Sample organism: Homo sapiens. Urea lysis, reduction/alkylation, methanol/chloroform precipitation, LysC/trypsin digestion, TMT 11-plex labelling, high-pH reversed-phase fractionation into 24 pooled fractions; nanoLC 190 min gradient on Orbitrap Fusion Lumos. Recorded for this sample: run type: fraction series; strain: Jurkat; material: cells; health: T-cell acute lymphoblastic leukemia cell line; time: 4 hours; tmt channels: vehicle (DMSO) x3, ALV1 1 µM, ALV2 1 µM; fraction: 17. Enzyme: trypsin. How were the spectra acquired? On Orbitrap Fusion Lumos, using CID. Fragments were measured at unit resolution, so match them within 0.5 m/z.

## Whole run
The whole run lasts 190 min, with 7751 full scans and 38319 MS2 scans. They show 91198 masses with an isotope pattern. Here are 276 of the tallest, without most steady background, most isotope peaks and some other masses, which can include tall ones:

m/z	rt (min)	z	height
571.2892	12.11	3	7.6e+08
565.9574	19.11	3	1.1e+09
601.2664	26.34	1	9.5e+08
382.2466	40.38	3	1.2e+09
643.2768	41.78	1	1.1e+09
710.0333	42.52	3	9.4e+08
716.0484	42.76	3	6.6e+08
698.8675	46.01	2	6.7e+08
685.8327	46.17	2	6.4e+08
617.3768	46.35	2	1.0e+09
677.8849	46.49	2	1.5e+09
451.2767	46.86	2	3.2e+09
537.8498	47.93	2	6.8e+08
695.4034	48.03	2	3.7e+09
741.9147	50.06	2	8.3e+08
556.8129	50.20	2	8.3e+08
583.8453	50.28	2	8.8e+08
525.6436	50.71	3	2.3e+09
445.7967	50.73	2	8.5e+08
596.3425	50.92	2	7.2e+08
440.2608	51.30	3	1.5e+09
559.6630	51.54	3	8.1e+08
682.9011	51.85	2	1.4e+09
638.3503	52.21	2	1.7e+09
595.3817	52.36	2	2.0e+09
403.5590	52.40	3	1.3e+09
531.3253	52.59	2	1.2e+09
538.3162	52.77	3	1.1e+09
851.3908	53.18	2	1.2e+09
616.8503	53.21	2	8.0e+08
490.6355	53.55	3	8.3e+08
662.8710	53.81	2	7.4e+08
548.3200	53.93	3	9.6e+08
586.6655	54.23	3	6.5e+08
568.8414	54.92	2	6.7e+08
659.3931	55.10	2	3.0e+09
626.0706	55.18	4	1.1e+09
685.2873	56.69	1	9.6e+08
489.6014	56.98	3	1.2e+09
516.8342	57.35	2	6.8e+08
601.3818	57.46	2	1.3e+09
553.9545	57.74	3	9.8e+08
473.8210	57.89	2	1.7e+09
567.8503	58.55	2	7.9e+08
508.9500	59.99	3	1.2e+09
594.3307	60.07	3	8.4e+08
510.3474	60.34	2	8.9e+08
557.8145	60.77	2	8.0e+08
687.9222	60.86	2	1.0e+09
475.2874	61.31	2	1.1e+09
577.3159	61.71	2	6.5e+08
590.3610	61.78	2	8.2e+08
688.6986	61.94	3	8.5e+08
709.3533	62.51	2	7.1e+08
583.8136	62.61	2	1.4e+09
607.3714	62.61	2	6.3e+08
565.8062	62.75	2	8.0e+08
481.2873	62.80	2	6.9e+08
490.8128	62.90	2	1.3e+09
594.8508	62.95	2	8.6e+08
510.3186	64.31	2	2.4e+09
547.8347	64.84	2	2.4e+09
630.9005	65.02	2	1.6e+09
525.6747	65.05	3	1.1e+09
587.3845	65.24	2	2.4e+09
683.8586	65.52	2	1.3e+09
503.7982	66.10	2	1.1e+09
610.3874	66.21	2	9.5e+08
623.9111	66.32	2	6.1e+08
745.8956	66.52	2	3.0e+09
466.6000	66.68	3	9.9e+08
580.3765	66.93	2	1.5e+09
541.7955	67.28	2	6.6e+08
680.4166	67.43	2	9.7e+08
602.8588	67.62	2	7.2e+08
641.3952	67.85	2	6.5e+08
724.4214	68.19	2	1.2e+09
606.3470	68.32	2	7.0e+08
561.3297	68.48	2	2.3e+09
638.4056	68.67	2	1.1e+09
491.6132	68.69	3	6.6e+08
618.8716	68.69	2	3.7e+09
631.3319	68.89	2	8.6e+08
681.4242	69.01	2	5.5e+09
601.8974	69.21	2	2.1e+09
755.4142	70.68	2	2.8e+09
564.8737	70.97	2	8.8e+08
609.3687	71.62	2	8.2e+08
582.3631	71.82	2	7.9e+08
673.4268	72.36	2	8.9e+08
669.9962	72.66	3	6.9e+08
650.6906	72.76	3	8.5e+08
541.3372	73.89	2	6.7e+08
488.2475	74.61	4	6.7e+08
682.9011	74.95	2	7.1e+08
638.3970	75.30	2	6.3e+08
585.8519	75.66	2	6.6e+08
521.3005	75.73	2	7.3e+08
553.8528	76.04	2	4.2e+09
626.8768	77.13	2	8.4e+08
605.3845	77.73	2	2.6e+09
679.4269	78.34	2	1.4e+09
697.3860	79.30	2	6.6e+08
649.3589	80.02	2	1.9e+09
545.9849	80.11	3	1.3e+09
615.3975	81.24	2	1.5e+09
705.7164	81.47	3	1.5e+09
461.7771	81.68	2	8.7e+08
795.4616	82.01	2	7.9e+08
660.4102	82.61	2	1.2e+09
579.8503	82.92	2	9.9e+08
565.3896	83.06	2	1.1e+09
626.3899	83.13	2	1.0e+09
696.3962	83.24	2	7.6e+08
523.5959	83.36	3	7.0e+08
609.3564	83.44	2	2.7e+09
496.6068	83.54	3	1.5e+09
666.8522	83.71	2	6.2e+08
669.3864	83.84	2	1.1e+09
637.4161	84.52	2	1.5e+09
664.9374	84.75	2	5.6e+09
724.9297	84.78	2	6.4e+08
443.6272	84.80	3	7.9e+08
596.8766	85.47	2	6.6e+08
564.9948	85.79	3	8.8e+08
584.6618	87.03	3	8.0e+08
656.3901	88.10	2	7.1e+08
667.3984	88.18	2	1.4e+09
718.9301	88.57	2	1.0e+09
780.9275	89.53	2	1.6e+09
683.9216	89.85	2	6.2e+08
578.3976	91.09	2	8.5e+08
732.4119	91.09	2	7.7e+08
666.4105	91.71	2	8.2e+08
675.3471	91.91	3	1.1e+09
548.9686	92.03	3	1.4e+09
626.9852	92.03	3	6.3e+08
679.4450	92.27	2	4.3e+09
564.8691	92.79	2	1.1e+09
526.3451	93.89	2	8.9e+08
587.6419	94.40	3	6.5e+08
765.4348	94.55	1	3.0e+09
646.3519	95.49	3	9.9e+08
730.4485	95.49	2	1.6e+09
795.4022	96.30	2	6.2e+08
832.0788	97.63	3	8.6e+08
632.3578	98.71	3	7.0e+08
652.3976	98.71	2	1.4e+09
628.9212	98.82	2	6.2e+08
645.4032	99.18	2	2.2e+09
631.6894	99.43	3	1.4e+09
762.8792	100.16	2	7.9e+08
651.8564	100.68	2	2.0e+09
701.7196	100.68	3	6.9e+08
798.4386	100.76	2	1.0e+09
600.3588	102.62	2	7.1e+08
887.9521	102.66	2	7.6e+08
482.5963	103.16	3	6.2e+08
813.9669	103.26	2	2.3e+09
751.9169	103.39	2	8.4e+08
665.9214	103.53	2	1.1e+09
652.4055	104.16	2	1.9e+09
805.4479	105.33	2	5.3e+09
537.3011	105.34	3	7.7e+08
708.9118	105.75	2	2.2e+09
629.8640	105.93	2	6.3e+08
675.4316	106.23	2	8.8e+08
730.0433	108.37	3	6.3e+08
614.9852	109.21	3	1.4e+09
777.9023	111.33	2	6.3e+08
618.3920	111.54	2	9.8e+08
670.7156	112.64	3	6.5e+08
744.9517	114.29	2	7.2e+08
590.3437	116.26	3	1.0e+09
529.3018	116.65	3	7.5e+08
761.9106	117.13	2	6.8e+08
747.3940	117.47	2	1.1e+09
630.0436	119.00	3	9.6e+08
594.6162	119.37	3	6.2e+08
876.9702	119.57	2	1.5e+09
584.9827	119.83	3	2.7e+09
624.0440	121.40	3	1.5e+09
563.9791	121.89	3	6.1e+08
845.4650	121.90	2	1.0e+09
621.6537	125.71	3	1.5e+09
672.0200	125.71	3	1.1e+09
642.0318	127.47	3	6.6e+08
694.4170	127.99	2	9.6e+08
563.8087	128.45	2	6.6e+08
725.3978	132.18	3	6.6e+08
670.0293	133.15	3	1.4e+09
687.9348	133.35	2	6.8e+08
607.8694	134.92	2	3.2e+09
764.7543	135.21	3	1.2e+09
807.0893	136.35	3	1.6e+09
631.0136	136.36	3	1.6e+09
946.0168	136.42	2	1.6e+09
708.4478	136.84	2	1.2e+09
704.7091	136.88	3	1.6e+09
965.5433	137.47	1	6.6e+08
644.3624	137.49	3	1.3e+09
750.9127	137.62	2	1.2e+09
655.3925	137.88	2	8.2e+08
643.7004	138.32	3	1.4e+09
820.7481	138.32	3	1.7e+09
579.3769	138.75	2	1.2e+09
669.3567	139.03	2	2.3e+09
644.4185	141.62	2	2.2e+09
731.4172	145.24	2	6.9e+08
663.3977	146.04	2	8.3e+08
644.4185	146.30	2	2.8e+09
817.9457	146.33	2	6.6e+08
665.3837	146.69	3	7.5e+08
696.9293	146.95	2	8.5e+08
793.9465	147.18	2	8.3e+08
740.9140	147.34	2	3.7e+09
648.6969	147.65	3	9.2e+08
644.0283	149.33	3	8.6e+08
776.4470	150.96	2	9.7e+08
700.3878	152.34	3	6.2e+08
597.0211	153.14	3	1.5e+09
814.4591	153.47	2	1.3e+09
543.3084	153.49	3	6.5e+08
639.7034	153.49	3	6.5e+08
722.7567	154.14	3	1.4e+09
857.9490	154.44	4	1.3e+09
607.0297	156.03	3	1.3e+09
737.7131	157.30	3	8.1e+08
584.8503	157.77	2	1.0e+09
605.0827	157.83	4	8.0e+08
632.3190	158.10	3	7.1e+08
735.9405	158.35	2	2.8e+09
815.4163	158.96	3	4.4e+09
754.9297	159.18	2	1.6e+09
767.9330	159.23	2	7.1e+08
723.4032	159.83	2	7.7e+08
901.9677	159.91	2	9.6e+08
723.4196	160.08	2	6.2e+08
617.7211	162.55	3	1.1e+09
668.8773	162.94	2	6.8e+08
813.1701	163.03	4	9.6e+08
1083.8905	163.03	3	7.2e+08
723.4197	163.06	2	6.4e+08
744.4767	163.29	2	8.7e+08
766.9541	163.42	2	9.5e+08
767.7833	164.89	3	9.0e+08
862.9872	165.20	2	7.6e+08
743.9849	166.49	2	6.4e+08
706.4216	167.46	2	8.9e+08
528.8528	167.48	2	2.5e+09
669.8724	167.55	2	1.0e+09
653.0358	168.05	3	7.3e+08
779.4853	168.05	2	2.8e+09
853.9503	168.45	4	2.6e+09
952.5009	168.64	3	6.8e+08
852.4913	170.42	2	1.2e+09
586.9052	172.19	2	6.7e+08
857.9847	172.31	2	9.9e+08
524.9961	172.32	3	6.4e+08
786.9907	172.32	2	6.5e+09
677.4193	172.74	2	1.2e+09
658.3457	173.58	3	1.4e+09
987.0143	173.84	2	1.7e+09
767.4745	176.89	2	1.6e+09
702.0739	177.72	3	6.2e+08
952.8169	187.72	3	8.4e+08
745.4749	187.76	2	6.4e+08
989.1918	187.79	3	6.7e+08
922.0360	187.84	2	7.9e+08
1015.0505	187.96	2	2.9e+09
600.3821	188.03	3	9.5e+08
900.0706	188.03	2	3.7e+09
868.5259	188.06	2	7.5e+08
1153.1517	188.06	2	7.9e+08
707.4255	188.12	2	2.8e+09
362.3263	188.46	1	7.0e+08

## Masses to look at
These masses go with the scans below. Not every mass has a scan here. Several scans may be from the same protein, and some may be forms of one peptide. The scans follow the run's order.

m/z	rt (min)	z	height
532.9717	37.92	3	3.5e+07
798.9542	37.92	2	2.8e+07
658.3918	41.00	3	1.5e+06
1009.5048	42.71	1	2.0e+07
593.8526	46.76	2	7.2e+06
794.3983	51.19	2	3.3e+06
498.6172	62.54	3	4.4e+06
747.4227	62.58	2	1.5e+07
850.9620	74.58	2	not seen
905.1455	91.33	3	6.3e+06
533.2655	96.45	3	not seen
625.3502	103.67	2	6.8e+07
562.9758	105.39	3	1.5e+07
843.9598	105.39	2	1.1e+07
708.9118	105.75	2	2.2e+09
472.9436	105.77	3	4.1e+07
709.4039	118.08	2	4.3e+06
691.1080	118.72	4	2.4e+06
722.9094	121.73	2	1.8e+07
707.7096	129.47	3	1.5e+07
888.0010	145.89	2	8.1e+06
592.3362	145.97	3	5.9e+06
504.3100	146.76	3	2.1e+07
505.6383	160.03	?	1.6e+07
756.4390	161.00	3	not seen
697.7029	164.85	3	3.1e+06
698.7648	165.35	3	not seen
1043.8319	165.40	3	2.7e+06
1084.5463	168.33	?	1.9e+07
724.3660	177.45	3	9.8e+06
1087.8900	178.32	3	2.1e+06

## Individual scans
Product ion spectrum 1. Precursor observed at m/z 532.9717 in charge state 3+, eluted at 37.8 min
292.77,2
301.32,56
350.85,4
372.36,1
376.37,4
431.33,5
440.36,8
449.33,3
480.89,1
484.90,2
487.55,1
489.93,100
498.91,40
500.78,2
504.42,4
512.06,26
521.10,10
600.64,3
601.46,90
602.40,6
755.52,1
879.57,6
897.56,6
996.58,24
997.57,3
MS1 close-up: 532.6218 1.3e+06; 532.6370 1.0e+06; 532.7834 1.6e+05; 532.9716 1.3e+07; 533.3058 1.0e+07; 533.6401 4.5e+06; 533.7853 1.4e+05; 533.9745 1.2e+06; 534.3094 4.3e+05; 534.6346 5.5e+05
Peak annotations: 301.32 = y3++, 350.85 = y4++, 376.37 = y1+, 440.36 = b6-H2O++, 449.33 = b6++, 489.93 = b7-H2O++, 498.91 = b7++, 504.42 = y2+, 601.46 = y3+, 879.57 = b6-H2O+, 897.56 = b6+, 996.58 = b7+, 997.57 = b7+ iso1
Suggested sequence: (tmt)-TTNYSTVPQK(tmt) (0.90)

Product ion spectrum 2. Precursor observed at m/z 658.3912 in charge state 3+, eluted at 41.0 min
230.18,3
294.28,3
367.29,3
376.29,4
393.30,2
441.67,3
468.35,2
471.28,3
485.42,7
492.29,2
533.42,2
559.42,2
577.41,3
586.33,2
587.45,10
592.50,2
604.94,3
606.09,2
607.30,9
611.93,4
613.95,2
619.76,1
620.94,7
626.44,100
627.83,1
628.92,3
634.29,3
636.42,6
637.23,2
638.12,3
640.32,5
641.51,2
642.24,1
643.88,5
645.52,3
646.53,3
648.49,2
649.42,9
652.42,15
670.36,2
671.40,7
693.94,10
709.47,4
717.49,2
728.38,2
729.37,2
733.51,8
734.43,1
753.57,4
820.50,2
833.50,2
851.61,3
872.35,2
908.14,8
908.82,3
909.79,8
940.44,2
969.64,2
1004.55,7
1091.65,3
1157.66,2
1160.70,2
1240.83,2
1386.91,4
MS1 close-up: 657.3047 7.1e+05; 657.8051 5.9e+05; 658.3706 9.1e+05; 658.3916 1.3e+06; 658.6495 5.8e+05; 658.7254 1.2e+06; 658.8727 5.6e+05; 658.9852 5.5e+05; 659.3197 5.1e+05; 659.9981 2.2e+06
Peak annotations: 294.28 = b1++, 367.29 = y7++, 468.35 = y4+, 485.42 = b5++, 559.42 = a1+, 577.41 = b7++, 587.45 = b1+, 611.93 = b8-H2O++, 620.94 = b8++, 636.42 = y6+, 637.23 = y6+ iso1, 645.52 = y13++, 652.42 = precursor-H2O+++, 693.94 = y14++, 733.51 = y7+, 734.43 = y7+ iso1, 820.50 = y8+, 851.61 = b13++, 969.64 = b5+, 1004.55 = y10+, 1091.65 = y11+, 1240.83 = b8+, 1386.91 = y14+
Suggested sequence: (tmt)-K(tmt)PPTSPSSPPAPVPR (0.99)

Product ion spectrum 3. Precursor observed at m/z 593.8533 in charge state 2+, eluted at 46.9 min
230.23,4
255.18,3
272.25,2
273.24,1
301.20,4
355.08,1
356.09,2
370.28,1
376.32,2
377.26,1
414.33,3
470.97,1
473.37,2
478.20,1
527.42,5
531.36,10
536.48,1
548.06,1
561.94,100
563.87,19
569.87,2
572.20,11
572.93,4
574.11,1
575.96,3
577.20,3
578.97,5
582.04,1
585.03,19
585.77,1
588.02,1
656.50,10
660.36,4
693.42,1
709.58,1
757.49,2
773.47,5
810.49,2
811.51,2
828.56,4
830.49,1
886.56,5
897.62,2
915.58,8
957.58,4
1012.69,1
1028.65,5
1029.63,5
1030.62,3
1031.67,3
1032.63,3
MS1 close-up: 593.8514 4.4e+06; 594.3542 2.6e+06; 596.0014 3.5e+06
Peak annotations: 255.18 = y2-NH3+, 272.25 = y2+, 301.20 = b1+, 414.33 = b2+, 527.42 = b3+, 531.36 = y5+, 585.03 = precursor-H2O++, 656.50 = b4+, 660.36 = y6+, 757.49 = b5+, 773.47 = y7+, 810.49 = b6-H2O+, 828.56 = b6+, 886.56 = y8+, 897.62 = b7-H2O+, 915.58 = b7+
Suggested sequence: (tmt)-ALLETASPR (0.99)

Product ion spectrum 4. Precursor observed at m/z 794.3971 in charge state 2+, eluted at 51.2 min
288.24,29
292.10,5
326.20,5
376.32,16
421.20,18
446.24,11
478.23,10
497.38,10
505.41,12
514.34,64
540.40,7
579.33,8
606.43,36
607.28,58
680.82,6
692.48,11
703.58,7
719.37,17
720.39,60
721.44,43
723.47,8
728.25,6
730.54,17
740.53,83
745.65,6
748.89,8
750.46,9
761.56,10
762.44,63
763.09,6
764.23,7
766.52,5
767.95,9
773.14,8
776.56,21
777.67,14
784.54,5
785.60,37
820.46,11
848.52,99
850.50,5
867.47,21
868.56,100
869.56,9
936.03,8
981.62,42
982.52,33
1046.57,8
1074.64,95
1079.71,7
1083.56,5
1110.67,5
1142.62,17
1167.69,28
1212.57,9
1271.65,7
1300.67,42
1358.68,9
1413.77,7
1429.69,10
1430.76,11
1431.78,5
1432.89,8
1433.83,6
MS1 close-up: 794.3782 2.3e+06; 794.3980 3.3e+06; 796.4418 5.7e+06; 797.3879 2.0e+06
Peak annotations: 288.24 = y2+, 446.24 = b2+, 497.38 = y4-NH3+, 514.34 = y4+, 606.43 = b3+, 719.37 = b4+, 723.47 = y6-NH3+, 740.53 = y6+, 785.60 = precursor-H2O++, 820.46 = a5+, 848.52 = b5+, 1046.57 = a7+, 1074.64 = b7+, 1142.62 = y9+, 1271.65 = y10+, 1300.67 = b9+, 1413.77 = b10+
Suggested sequence: (tmt)-SEC(cam)LEPEPELR (0.99)

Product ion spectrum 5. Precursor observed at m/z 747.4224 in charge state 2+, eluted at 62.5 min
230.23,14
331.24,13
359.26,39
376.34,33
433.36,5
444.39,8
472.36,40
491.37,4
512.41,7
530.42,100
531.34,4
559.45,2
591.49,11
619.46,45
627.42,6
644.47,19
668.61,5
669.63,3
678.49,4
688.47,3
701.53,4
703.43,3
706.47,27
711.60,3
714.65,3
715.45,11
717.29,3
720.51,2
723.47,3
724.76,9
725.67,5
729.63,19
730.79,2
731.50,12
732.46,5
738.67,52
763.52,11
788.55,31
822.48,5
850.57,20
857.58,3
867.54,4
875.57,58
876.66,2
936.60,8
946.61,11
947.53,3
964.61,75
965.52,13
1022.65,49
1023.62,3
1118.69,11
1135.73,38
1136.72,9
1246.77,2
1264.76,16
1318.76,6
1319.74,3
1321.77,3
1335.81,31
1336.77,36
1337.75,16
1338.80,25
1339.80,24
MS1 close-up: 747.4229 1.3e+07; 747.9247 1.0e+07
Peak annotations: 331.24 = a1+, 359.26 = b1+, 376.34 = y1+, 433.36 = y2+, 444.39 = a2+, 472.36 = b2+, 512.41 = y3-H2O+, 530.42 = y3+, 531.34 = y3+ iso1, 559.45 = y9-H2O++, 591.49 = a3+, 619.46 = b3+, 627.42 = y4-NH3+, 644.47 = y4+, 678.49 = a4+, 688.47 = b4-H2O+, 706.47 = b4+, 731.50 = y5+, 732.46 = y5+ iso1, 738.67 = precursor-H2O++, 763.52 = b5+, 788.55 = y6+, 822.48 = a6+, 850.57 = b6+, 857.58 = y7-H2O+, 875.57 = y7+, 876.66 = y7+ iso1, 936.60 = a7+, 946.61 = b7-H2O+, 964.61 = b7+, 965.52 = b7+ iso1, 1022.65 = y8+, 1023.62 = y8+ iso1, 1118.69 = b9+, 1135.73 = y9+, 1136.72 = y9+ iso1
Suggested sequence: (tmt)-ELFSGSNPGK(tmt) (0.99)

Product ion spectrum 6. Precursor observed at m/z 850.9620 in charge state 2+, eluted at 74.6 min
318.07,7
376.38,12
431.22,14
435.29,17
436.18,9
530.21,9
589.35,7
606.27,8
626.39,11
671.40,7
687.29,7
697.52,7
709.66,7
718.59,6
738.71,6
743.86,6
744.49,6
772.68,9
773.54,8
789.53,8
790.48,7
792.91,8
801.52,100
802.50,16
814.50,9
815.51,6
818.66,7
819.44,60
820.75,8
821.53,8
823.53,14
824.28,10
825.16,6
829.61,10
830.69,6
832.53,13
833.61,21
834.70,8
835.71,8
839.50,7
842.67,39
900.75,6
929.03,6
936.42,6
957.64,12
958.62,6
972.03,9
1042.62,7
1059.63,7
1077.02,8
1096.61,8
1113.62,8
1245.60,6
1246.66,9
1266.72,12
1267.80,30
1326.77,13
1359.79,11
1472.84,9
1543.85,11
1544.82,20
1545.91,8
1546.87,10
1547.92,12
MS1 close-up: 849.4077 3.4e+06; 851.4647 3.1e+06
Peak annotations: 435.29 = y3+, 671.40 = b4+, 772.68 = b5+, 801.52 = y7+, 802.50 = y7+ iso1, 900.75 = b6+, 957.64 = b7+, 958.62 = b7+ iso1, 1245.60 = y11+, 1266.72 = b10+
Suggested sequence: (tmt)-LLSQTQGPPDYPR (0.55)

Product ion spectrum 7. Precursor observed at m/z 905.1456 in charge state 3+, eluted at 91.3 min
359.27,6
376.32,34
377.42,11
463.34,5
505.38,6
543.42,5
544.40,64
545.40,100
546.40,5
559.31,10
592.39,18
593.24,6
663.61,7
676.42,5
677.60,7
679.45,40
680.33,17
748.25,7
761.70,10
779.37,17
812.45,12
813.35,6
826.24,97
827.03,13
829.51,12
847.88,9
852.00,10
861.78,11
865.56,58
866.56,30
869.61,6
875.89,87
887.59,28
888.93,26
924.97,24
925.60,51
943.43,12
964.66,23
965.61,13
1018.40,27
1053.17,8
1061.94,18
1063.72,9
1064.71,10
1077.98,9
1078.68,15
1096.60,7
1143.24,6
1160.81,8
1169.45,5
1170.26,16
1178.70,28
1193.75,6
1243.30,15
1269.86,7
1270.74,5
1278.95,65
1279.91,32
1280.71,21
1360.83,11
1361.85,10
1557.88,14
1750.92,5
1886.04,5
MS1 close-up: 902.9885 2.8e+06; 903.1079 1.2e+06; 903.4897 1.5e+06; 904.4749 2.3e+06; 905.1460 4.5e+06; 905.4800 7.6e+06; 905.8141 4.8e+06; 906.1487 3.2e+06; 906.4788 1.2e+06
Peak annotations: 376.32 = y1+, 377.42 = y1+ iso1, 505.38 = y2+, 559.31 = b3+, 592.39 = y3+, 593.24 = y3+ iso1, 677.60 = b12++, 679.45 = y4+, 680.33 = y4+ iso1, 761.70 = b14++, 812.45 = b6-NH3+, 813.35 = b6-NH3+ iso1, 826.24 = b15++, 829.51 = b6+, 865.56 = y5+, 866.56 = y5+ iso1, 875.89 = b16++, 924.97 = b17++, 943.43 = y16++, 964.66 = y6+, 965.61 = y6+ iso1, 1018.40 = b18++, 1061.94 = b19++, 1063.72 = y7+, 1077.98 = y19++, 1160.81 = b21-H2O++, 1360.83 = y10+, 1361.85 = y10+ iso1
Suggested sequence: (tmt)-EAEGGRPPAATSPAEVVWSSEK(tmt) (0.99)

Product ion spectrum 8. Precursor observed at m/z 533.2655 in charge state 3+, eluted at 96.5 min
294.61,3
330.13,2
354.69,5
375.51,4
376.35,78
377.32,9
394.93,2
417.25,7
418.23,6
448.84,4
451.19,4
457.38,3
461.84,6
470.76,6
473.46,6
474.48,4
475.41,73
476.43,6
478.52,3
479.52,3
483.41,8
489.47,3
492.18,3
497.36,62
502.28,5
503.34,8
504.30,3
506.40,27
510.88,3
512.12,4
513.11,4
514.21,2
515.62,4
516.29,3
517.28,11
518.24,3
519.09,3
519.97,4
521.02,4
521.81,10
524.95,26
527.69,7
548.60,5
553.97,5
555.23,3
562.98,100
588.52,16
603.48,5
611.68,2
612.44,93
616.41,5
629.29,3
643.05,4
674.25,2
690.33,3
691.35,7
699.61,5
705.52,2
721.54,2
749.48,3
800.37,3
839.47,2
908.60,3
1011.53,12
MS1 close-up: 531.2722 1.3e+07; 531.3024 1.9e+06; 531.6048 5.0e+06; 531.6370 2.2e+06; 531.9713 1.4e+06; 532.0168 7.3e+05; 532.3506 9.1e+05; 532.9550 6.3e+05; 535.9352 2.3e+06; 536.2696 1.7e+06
Peak annotations: -
Suggested sequence: no peptide assigned

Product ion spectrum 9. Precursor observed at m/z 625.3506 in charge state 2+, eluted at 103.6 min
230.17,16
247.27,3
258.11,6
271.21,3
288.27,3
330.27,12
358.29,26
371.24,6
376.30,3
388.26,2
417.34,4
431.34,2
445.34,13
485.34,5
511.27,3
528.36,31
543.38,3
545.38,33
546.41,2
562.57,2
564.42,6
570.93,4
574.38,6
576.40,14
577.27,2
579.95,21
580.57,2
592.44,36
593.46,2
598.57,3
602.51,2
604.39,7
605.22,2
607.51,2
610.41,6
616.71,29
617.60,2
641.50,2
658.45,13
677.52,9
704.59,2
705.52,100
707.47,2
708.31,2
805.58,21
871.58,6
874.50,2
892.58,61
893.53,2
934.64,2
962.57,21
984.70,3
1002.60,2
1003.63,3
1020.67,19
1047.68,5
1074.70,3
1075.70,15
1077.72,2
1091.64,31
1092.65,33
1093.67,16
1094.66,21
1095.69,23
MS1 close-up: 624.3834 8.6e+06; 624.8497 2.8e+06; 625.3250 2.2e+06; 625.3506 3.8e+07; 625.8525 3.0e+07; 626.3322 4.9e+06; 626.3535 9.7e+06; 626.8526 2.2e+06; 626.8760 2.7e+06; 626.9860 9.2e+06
Peak annotations: 271.21 = y2-NH3+, 288.27 = y2+, 358.29 = b1+, 417.34 = a2+, 431.34 = y3-NH3+, 445.34 = b2+, 528.36 = y4-NH3+, 545.38 = y4+, 546.41 = y4+ iso1, 564.42 = a3+, 574.38 = b3-H2O+, 592.44 = b3+, 593.46 = b3+ iso1, 616.71 = precursor-H2O++, 641.50 = y5-NH3+, 658.45 = y5+, 677.52 = a4+, 705.52 = b4+, 805.58 = y6+, 874.50 = y7-H2O+, 892.58 = y7+, 893.53 = y7+ iso1, 934.64 = a6+, 962.57 = b6+, 1047.68 = a7+, 1075.70 = b7+
Suggested sequence: (tmt)-QSFLPC(cam)LR (0.99)

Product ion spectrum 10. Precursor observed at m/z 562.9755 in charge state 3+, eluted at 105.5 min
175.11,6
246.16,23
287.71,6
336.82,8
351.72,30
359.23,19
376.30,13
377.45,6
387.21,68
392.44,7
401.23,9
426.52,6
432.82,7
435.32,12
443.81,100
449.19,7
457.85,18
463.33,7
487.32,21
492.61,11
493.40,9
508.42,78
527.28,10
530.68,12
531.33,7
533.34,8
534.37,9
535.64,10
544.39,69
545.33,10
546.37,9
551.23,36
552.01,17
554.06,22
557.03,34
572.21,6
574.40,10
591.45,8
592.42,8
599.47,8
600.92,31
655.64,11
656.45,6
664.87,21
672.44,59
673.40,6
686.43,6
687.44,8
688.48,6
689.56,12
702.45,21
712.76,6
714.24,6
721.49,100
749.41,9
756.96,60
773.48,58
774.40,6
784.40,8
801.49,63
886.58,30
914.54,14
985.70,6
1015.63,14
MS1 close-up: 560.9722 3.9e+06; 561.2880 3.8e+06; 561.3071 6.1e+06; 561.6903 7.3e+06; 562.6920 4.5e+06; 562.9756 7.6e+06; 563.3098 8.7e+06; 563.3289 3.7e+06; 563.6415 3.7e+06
Peak annotations: 175.11 = y1+, 246.16 = y2+, 287.71 = b3++, 336.82 = y6++, 359.23 = y3+, 392.44 = y7-H2O++, 401.23 = y7++, 443.81 = b6++, 457.85 = y8++, 487.32 = y4+, 508.42 = b7++, 544.39 = y5+, 545.33 = y5+ iso1, 557.03 = precursor-H2O+++, 574.40 = b3+, 600.92 = b9++, 664.87 = b10++, 672.44 = y6+, 673.40 = y6+ iso1, 702.45 = b4+, 721.49 = b11++, 756.96 = b12++, 773.48 = b5+, 774.40 = b5+ iso1, 801.49 = y7+, 886.58 = b6+, 914.54 = y8+, 985.70 = y9+, 1015.63 = b7+
Suggested sequence: (tmt)-SAWQALEQGQLAR (0.99)

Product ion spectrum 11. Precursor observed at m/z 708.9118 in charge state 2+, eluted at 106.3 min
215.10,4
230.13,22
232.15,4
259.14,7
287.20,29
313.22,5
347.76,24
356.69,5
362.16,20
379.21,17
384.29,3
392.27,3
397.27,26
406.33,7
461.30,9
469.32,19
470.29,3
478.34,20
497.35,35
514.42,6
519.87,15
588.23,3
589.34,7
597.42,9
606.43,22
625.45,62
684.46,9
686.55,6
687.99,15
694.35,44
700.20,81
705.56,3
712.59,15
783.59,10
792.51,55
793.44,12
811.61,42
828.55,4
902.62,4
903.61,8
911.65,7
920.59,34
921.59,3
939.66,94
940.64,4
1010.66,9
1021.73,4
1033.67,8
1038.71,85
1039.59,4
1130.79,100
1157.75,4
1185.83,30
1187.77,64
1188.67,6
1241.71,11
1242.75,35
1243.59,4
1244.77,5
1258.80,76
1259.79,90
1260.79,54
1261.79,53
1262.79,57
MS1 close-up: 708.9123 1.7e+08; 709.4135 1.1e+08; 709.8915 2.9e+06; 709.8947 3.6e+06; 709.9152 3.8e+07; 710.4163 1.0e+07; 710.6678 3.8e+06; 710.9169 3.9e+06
Peak annotations: 215.10 = y2-NH3+, 232.15 = y2+, 259.14 = a1+, 287.20 = b1+, 379.21 = y3+, 384.29 = b2+, 469.32 = a3+, 478.34 = y4+, 497.35 = b3+, 589.34 = y5-NH3+, 597.42 = a4+, 606.43 = y5+, 625.45 = b4+, 700.20 = precursor-H2O++, 705.56 = y6+, 712.59 = b5+, 783.59 = a6+, 792.51 = y7+, 793.44 = y7+ iso1, 811.61 = b6+, 902.62 = y8-H2O+, 903.61 = y8-NH3+, 911.65 = a7+, 920.59 = y8+, 939.66 = b7+, 940.64 = b7+ iso1, 1010.66 = a8+, 1021.73 = b8-NH3+, 1033.67 = y9+, 1038.71 = b8+, 1039.59 = b8+ iso1, 1130.79 = y10+, 1157.75 = a9+, 1185.83 = b9+, 1242.75 = b10+, 1243.59 = b10+ iso1
Suggested sequence: (tmt)-GPLQSVQVFGR (0.99)

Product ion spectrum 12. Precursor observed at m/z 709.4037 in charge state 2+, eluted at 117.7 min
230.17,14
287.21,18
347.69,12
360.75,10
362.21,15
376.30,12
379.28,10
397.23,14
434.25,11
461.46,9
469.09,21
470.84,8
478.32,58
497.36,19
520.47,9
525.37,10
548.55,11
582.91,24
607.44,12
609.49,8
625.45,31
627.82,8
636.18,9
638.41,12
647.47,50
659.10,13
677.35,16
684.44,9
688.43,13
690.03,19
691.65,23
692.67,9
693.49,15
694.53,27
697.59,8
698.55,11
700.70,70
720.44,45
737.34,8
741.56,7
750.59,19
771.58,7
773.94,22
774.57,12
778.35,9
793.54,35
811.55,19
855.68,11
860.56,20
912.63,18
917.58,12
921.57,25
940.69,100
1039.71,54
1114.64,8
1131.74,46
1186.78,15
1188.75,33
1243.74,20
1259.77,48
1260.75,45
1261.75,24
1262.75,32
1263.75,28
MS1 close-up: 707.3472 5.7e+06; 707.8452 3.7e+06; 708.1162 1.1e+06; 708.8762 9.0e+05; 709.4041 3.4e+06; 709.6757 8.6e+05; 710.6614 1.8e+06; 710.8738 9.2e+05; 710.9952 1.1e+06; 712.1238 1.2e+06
Compared with scan 11, this peptide measures about 0.98 Da heavier. Shared peaks include scan 11's b1+, b3+, b4+, b6+, y3+ and y4+.
Peak annotations: 287.21 = b1+, 362.21 = y3-NH3+, 379.28 = y3+, 461.46 = y8++, 478.32 = y4+, 497.36 = b3+, 607.44 = y5+ or b4-H2O+, 625.45 = b4+, 694.53 = b5-H2O+, 700.70 = precursor-H2O++, 793.54 = y7+, 811.55 = b6+, 912.63 = a7+, 921.57 = y8+, 940.69 = b7+, 1039.71 = b8+, 1114.64 = y10-NH3+, 1131.74 = y10+, 1186.78 = b9+, 1243.74 = b10+
Suggested sequence: (tmt)-GPLQSVQ(deam)VFGR (0.99)

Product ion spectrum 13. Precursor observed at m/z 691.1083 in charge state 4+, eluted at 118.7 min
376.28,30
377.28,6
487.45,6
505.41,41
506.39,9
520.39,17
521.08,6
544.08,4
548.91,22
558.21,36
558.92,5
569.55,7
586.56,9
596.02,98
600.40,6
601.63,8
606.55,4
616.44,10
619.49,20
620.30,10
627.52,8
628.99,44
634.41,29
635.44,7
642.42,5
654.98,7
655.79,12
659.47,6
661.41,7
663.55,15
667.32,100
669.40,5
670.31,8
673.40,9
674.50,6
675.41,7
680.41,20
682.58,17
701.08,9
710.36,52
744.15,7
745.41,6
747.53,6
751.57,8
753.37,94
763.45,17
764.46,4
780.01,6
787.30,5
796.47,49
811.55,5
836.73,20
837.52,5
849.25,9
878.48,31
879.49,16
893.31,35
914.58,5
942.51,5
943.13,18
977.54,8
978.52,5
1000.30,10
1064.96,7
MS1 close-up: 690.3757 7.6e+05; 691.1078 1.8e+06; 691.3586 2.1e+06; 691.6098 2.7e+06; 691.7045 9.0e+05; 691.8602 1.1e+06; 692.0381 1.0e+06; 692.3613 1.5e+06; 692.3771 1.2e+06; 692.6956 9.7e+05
Peak annotations: 376.28 = y1+, 377.28 = y1+ iso1, 505.41 = y2+, 506.39 = y2+ iso1, 558.21 = b13+++, 596.02 = b14+++, 601.63 = b9++, 616.44 = b4+, 628.99 = b15+++, 634.41 = y3+, 635.44 = y3+ iso1, 667.32 = b16+++, 745.41 = y4-H2O+, 751.57 = b11++, 763.45 = y4+, 764.46 = y4+ iso1, 780.01 = b12++, 796.47 = b19+++, 836.73 = b13++, 878.48 = y5+, 879.49 = y5+ iso1, 893.31 = b14++, 942.51 = b15++, 977.54 = y6+, 978.52 = y6+ iso1, 1000.30 = b16++
Suggested sequence: (tmt)-SLGEVAYHDYHGILVDEEEK(tmt) (0.99)

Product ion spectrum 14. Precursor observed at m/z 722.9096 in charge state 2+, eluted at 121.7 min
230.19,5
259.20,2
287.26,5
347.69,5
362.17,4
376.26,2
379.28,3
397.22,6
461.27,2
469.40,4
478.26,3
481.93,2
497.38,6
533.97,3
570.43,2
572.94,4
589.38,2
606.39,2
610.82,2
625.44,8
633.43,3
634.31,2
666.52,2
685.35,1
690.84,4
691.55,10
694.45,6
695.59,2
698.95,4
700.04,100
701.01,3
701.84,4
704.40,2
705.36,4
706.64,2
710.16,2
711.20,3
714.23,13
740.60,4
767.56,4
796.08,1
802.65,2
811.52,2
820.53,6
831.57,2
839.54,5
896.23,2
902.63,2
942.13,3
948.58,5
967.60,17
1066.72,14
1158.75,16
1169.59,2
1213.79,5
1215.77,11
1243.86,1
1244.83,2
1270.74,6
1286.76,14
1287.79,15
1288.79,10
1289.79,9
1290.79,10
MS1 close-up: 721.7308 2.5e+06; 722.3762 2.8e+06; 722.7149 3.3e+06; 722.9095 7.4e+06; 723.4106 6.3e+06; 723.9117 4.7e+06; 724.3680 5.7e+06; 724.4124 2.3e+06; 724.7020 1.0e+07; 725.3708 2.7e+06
Relative to scan 11, the neutral mass is about 28.00 Da heavier. The peaks in common include scan 11's b1+, b3+, b4+, y3+, y4+, y5+ and y6+. Moved by the same mass: scan 11's b5+ to 740.60, b6+ to 839.54, b7+ to 967.60, b8+ to 1066.72, b9+ to 1213.79.
Peak annotations: 287.26 = b1+, 362.17 = y3-NH3+, 379.28 = y3+, 461.27 = y4-NH3+, 469.40 = a3+, 478.26 = y4+, 497.38 = b3+, 606.39 = y5+, 625.44 = b4+, 705.36 = y6+, 714.23 = precursor-H2O++, 740.60 = b5+, 811.52 = a6+, 820.53 = y7+, 839.54 = b6+, 948.58 = y8+, 967.60 = b7+, 1066.72 = b8+, 1158.75 = y10+, 1213.79 = b9+, 1270.74 = b10+
Suggested sequence: (tmt)-GPLQS(fo)VQVFGR (0.90)

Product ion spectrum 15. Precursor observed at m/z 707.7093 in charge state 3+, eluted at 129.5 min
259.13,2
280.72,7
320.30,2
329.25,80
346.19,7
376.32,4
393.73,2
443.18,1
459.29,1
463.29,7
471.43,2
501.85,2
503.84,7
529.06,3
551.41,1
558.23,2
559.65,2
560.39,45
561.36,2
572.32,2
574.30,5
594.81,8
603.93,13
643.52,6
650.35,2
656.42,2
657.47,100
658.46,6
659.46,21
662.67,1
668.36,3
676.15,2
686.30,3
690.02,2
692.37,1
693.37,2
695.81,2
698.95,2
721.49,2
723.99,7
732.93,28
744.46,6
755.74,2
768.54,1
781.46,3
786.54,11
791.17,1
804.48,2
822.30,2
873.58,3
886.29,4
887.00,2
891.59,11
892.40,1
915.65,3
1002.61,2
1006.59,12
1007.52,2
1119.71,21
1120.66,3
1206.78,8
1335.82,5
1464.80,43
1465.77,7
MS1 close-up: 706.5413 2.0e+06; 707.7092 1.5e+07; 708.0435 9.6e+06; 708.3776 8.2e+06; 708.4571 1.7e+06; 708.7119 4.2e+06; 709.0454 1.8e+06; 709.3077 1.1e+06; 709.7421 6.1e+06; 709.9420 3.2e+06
Peak annotations: 280.72 = y3++, 329.25 = y4++, 376.32 = y1+, 393.73 = y5++, 463.29 = y2+, 501.85 = y7++, 503.84 = b7++, 560.39 = y3+ or b8++, 572.32 = b3+, 603.93 = b9++, 643.52 = b4+, 657.47 = y4+, 658.46 = y4+ iso1, 659.46 = b10-H2O++, 668.36 = b10++, 723.99 = b11-H2O++, 732.93 = b11++, 744.46 = b5+, 781.46 = b12++, 786.54 = y5+, 891.59 = b6+, 892.40 = b6+ iso1, 915.65 = y6+, 1002.61 = y7+, 1006.59 = b7+, 1007.52 = b7+ iso1, 1119.71 = b8+, 1120.66 = b8+ iso1, 1206.78 = b9+, 1335.82 = b10+, 1464.80 = b11+, 1465.77 = b11+ iso1
Suggested sequence: (tmt)-DLNATFDLSEEPPSK(tmt) (0.99)

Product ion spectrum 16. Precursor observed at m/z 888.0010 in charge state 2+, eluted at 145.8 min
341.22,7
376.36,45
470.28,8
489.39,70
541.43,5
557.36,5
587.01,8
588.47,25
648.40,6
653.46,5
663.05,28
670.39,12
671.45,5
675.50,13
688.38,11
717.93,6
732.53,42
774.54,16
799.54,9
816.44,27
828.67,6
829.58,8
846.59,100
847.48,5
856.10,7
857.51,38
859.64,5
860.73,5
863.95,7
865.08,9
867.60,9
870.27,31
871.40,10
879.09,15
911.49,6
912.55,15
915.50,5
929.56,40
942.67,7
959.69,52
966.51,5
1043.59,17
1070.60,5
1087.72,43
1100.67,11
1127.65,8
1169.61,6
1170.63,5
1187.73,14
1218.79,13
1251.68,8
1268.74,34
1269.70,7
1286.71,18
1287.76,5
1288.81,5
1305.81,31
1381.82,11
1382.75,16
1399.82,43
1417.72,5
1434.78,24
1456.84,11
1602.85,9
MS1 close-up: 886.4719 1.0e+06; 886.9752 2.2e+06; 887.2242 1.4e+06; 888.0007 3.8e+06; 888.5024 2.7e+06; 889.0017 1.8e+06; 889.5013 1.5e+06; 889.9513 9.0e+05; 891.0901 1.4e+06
Peak annotations: 341.22 = b3+, 376.36 = y1+, 470.28 = b4+, 489.39 = y2+, 557.36 = b5+, 588.47 = y3+, 653.46 = y10++, 670.39 = b6-H2O+, 675.50 = y4+, 688.38 = b6+, 717.93 = y11++, 732.53 = y5+, 774.54 = y12++, 816.44 = b7+, 828.67 = y6-H2O+, 829.58 = y6-NH3+, 846.59 = y6+, 847.48 = y6+ iso1, 879.09 = precursor-H2O++, 911.49 = b8-H2O+, 912.55 = b8-NH3+, 929.56 = b8+, 942.67 = y7-NH3+, 959.69 = y7+, 1043.59 = b9+, 1087.72 = y8+, 1100.67 = b10+, 1169.61 = b11-H2O+, 1187.73 = b11+, 1218.79 = y9+, 1268.74 = b12-H2O+, 1286.71 = b12+, 1288.81 = y10-NH3+, 1305.81 = y10+, 1381.82 = b13-H2O+, 1382.75 = b13-NH3+, 1399.82 = b13+, 1434.78 = y11+
Suggested sequence: NLIESMQINGSVLK(tmt) (0.99)

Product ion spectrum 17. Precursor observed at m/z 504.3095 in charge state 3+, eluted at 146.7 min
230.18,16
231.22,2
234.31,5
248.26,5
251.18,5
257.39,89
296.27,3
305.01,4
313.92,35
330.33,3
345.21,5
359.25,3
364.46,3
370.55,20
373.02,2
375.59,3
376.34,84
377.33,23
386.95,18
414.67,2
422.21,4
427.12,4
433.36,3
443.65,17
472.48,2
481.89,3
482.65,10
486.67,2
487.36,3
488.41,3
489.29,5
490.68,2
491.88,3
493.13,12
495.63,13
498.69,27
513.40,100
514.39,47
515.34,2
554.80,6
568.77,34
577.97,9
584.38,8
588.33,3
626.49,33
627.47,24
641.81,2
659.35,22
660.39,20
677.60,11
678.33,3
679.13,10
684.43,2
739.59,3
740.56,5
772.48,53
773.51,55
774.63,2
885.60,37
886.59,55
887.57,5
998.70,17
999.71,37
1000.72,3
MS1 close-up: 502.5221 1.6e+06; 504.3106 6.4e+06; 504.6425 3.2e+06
Peak annotations: 257.39 = y2++, 313.92 = y3++, 330.33 = b4++, 345.21 = b1+, 370.55 = y4++, 376.34 = y1+, 377.33 = y1+ iso1, 386.95 = b5++, 443.65 = b6++, 498.69 = precursor-H2O+++, 513.40 = y2+, 568.77 = b8++, 588.33 = b3+, 626.49 = y3+, 659.35 = b4+, 739.59 = y4+, 772.48 = b5+, 885.60 = b6+, 998.70 = b7+
Suggested sequence: (tmt)-DWGALLLHK(tmt) (0.99)

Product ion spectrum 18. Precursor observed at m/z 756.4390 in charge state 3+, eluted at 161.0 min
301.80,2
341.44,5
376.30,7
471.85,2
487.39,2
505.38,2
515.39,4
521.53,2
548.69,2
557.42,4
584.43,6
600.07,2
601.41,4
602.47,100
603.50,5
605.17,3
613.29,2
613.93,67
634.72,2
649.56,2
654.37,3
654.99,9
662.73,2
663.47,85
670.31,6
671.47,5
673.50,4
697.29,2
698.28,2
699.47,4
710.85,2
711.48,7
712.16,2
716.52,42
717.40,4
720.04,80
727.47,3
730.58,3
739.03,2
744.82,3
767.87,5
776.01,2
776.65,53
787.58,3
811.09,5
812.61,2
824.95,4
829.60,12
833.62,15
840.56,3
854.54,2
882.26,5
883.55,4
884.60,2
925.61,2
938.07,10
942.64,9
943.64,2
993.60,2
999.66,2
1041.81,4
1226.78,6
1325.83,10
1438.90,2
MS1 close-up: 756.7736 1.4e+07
Peak annotations: 376.30 = y1+, 471.85 = y6++, 505.38 = y2+, 515.39 = b3+, 521.53 = y7++, 557.42 = b10++, 602.47 = y3+ or b4+, 613.93 = b11++, 663.47 = b12++, 673.50 = b5+, 699.47 = y4-NH3+, 716.52 = y4+, 717.40 = y4+ iso1, 720.04 = b13++, 730.58 = b6+, 776.65 = b14++, 787.58 = b7+, 812.61 = y5-NH3+, 829.60 = y5+, 833.62 = y14++ or b15++, 882.26 = b16++, 884.60 = b8+, 925.61 = y6-NH3+, 942.64 = y6+, 943.64 = y6+ iso1, 999.66 = b9+, 1041.81 = y7+, 1226.78 = b11+, 1325.83 = b12+, 1438.90 = b13+
Suggested sequence: (tmt)-TLASAGGPDNLVLLNPEK(tmt) (0.99)

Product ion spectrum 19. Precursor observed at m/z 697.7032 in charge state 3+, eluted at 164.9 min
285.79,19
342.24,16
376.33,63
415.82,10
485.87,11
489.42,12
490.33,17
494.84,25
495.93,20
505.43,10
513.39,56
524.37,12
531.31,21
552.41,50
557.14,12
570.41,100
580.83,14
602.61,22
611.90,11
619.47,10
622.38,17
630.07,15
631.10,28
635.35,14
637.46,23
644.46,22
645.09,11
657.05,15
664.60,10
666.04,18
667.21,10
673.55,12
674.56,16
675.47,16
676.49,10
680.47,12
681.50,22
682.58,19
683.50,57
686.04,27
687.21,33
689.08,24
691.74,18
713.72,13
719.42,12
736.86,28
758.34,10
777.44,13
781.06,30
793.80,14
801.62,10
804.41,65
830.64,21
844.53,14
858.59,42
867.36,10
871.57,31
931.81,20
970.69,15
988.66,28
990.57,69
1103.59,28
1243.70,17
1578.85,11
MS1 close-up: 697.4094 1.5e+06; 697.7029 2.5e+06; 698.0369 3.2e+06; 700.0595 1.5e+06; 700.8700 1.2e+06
Peak annotations: 285.79 = y3++, 342.24 = y4++, 376.33 = y1+, 415.82 = y5++, 485.87 = y7-H2O++, 494.84 = y7++, 513.39 = y2+, 531.31 = b3+, 552.41 = b8++ or y3-H2O+, 570.41 = y3+, 580.83 = b9++, 622.38 = b10-H2O++, 644.46 = y9++, 683.50 = y4+, 691.74 = precursor-H2O+++, 781.06 = y12++ or b13-H2O++, 804.41 = b6+, 830.64 = y5+, 858.59 = b14++, 867.36 = y14++, 988.66 = y7+, 990.57 = b7+, 1103.59 = b8+, 1578.85 = b13+
Suggested sequence: (tmt)-Q(deam)GDTGDWIGTFLGHK(tmt) (0.80)

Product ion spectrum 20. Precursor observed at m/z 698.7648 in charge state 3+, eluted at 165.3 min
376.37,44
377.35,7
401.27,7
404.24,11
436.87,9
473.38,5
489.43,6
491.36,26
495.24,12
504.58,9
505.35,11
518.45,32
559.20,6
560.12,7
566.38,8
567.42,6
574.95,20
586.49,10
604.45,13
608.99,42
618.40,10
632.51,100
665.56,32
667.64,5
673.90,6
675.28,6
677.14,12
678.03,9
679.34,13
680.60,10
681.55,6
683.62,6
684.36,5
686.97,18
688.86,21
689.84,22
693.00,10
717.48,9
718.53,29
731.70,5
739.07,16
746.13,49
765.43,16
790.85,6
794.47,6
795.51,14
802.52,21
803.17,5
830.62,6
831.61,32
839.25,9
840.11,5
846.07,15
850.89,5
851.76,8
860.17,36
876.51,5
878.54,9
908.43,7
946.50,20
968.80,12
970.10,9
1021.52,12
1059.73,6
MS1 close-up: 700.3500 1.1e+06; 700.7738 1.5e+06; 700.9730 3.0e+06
Peak annotations: 376.37 = y1+, 377.35 = y1+ iso1, 436.87 = b4++, 473.38 = y2-H2O+, 491.36 = y2+, 518.45 = b5++, 574.95 = b6++, 604.45 = y3+, 632.51 = b7++, 683.62 = b2-NH3+, 688.86 = b8++ or y10-H2O++, 693.00 = precursor-H2O+++, 718.53 = y4+, 746.13 = b9++, 802.52 = b10++, 831.61 = y5+, 860.17 = b11++, 946.50 = y6+, 1059.73 = y7+
Suggested sequence: (tmt)-K(tmt)LTAYLDLNLDK(tmt) (0.99)

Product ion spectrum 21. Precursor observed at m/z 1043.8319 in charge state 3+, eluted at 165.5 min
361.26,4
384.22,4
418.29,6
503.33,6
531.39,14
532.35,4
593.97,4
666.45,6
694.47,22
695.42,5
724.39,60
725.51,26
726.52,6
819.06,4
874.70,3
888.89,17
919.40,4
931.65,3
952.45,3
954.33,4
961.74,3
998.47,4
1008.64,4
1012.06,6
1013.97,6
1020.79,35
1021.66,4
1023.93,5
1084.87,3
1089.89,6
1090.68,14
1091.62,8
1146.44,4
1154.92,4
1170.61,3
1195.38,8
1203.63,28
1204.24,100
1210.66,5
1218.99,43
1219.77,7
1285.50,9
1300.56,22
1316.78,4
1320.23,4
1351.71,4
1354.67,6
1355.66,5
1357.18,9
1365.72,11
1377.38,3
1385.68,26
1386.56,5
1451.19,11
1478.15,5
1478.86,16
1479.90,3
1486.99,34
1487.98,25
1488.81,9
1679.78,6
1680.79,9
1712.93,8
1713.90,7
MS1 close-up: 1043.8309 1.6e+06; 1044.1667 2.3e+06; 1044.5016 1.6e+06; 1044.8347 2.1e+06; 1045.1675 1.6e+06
Peak annotations: 361.26 = b1+, 384.22 = y3-NH3+, 418.29 = b2+, 503.33 = a3+, 531.39 = b3+, 532.35 = b3+ iso1, 666.45 = a4+, 694.47 = b4+, 695.42 = b4+ iso1, 724.39 = y5+, 725.51 = y5+ iso1, 888.89 = b14++, 952.45 = y7+, 961.74 = b7+, 1020.79 = y16++, 1090.68 = b8+, 1091.62 = b8+ iso1, 1146.44 = b18++, 1195.38 = b19-NH3++, 1203.63 = b19++, 1218.99 = y20++, 1285.50 = b20++, 1300.56 = y21++, 1354.67 = y10+, 1355.66 = y10+ iso1, 1679.78 = y13+
Suggested sequence: (tmt)-MGLYPGLEGFRPVEQC(cam)NLDYC(cam)PER (0.99)

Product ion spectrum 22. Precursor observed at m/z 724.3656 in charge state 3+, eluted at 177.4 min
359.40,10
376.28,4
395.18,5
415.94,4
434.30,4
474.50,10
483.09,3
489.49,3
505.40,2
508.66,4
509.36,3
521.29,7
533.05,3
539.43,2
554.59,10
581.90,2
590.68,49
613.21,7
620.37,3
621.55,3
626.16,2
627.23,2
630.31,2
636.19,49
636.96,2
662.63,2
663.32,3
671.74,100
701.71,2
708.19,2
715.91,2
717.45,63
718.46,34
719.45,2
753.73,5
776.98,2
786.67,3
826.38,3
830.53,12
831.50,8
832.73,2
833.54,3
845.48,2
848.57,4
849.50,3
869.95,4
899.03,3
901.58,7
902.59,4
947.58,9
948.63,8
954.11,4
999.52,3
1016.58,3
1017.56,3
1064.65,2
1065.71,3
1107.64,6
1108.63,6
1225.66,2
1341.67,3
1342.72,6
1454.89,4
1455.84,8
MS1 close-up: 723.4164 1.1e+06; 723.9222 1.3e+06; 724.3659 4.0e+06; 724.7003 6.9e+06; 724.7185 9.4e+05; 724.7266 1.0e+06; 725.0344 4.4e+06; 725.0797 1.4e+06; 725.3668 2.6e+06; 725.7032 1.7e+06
Peak annotations: 359.40 = y6++, 434.30 = y3+, 474.50 = b6++, 521.29 = y4+, 533.05 = y9++, 554.59 = b7++, 620.37 = y5+, 636.19 = b8++, 671.74 = b9++, 717.45 = y6+, 718.46 = y6+ iso1, 830.53 = y7+, 848.57 = b5+, 849.50 = b5+ iso1, 901.58 = y8+, 902.59 = y8+ iso1, 947.58 = b6+, 1064.65 = y9+, 1107.64 = b7+, 1341.67 = b9+, 1454.89 = b10+
Suggested sequence: (tmt)-FLEDNVC(cam)YALPVSC(cam)VR (0.99)

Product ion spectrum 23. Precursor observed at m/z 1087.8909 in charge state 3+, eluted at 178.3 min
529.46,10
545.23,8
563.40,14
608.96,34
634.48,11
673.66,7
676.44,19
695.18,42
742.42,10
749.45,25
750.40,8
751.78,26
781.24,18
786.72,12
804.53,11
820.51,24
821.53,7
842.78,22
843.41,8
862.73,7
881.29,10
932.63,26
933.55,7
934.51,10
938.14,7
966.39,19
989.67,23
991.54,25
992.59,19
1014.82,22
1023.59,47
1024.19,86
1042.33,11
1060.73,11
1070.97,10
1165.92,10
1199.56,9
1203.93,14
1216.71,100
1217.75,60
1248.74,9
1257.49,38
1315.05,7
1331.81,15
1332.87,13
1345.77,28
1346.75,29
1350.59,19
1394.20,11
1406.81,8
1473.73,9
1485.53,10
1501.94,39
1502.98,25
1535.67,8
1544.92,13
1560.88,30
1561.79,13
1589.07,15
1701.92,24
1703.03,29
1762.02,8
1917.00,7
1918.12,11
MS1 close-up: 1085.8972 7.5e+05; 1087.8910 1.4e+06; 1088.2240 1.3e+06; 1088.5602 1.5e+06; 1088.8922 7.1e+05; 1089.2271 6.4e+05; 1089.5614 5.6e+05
Peak annotations: 529.46 = b3+, 563.40 = y5+, 608.96 = y12++, 634.48 = y6+, 673.66 = y13++, 676.44 = b4+, 695.18 = b11++, 749.45 = y7+, 750.40 = y7+ iso1, 781.24 = y15++, 804.53 = b5+, 820.51 = y8+, 821.53 = y8+ iso1, 842.78 = b14-H2O++, 881.29 = y17++, 932.63 = b6+, 933.55 = b6+ iso1, 934.51 = y9+, 966.39 = y19++, 989.67 = b7+, 991.54 = y10+, 992.59 = y10+ iso1, 1014.82 = b17-H2O++, 1023.59 = b17++, 1060.73 = a8+, 1165.92 = y23++, 1199.56 = y12-NH3+, 1216.71 = y12+, 1217.75 = y12+ iso1, 1257.49 = b22++, 1315.05 = b23++, 1331.81 = b10+, 1332.87 = b10+ iso1, 1345.77 = y13+, 1346.75 = y13+ iso1, 1350.59 = b24++, 1473.73 = y14+, 1501.94 = b12+, 1502.98 = b12+ iso1, 1560.88 = y15+, 1561.79 = y15+ iso1, 1589.07 = b13+, 1701.92 = b14+, 1703.03 = b14+ iso1, 1917.00 = b16+, 1918.12 = b16+ iso1
Suggested sequence: (tmt)-LSVFQQGVDQGLSLSQEPQGNADASSLTR (0.99)

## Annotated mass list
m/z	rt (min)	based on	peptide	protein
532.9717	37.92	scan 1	(tmt)-TTNYSTVPQK(tmt)	ZC3H14
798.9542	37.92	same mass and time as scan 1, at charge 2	(tmt)-TTNYSTVPQK(tmt)	ZC3H14
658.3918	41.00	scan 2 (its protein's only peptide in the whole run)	(tmt)-K(tmt)PPTSPSSPPAPVPR	NPHP4 (rests on one peptide)
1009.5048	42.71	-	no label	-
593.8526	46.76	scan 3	(tmt)-ALLETASPR	CENPT
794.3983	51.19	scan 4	(tmt)-SEC(cam)LEPEPELR	BEND5
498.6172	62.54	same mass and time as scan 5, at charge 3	(tmt)-ELFSGSNPGK(tmt)	PLEKHG2
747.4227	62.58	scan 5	(tmt)-ELFSGSNPGK(tmt)	PLEKHG2
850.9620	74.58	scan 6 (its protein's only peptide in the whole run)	(tmt)-LLSQTQGPPDYPR (uncertain)	MRPL49, if the peptide is right (rests on one peptide)
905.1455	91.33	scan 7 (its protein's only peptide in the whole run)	(tmt)-EAEGGRPPAATSPAEVVWSSEK(tmt)	JRK (rests on one peptide)
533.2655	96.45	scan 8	no label	-
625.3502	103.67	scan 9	(tmt)-QSFLPC(cam)LR	KIF18B
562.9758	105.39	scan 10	(tmt)-SAWQALEQGQLAR	PLEKHG2
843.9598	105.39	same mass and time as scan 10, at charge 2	(tmt)-SAWQALEQGQLAR	PLEKHG2
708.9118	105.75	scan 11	(tmt)-GPLQSVQVFGR	RPS16
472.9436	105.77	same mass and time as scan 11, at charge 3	(tmt)-GPLQSVQVFGR	RPS16
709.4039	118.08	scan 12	(tmt)-GPLQSVQ(deam)VFGR	RPS16
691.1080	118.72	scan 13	(tmt)-SLGEVAYHDYHGILVDEEEK(tmt)	ADD1
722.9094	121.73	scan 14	(tmt)-GPLQS(fo)VQVFGR	RPS16
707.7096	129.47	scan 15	(tmt)-DLNATFDLSEEPPSK(tmt)	KIF18B
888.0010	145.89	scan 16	NLIESMQINGSVLK(tmt)	GART
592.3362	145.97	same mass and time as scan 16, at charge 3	NLIESMQINGSVLK(tmt)	GART
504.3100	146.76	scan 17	(tmt)-DWGALLLHK(tmt)	BEND5
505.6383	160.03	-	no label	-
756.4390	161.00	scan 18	(tmt)-TLASAGGPDNLVLLNPEK(tmt)	ADD1
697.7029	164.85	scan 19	(tmt)-Q(deam)GDTGDWIGTFLGHK(tmt) (uncertain)	STRAP, if the peptide is right
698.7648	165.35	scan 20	(tmt)-K(tmt)LTAYLDLNLDK(tmt)	ITM2B
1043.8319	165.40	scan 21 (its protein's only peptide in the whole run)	(tmt)-MGLYPGLEGFRPVEQC(cam)NLDYC(cam)PER	ALKBH4 (rests on one peptide)
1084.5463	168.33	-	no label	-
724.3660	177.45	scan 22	(tmt)-FLEDNVC(cam)YALPVSC(cam)VR	BEND5
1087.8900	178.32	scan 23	(tmt)-LSVFQQGVDQGLSLSQEPQGNADASSLTR	CENPT

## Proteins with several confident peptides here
- Scans 3 and 23: 2 peptides of Centromere protein T (CENPT, Q96BT3). These scans cover residues 41-49 and 159-187 of its 561 residues.
- Scans 4, 17 and 22: 3 peptides of BEN domain-containing protein 5 (BEND5, Q7L4P6). These scans cover residues 7-22, 60-68 and 259-269 of its 421 residues.
- Scans 5 and 10: 2 peptides of Pleckstrin homology domain-containing family G member 2 (PLEKHG2, Q9H7P9). These scans cover residues 711-720 and 769-781 of its 1386 residues.
- Scans 9 and 15: 2 peptides of Kinesin-like protein KIF18B (KIF18B, Q86Y91). These scans cover residues 652-659 and 719-733 of its 852 residues.
- Scans 13 and 18: 2 peptides of Alpha-adducin (ADD1, P35611). These scans cover residues 264-283 and 331-348 of its 737 residues.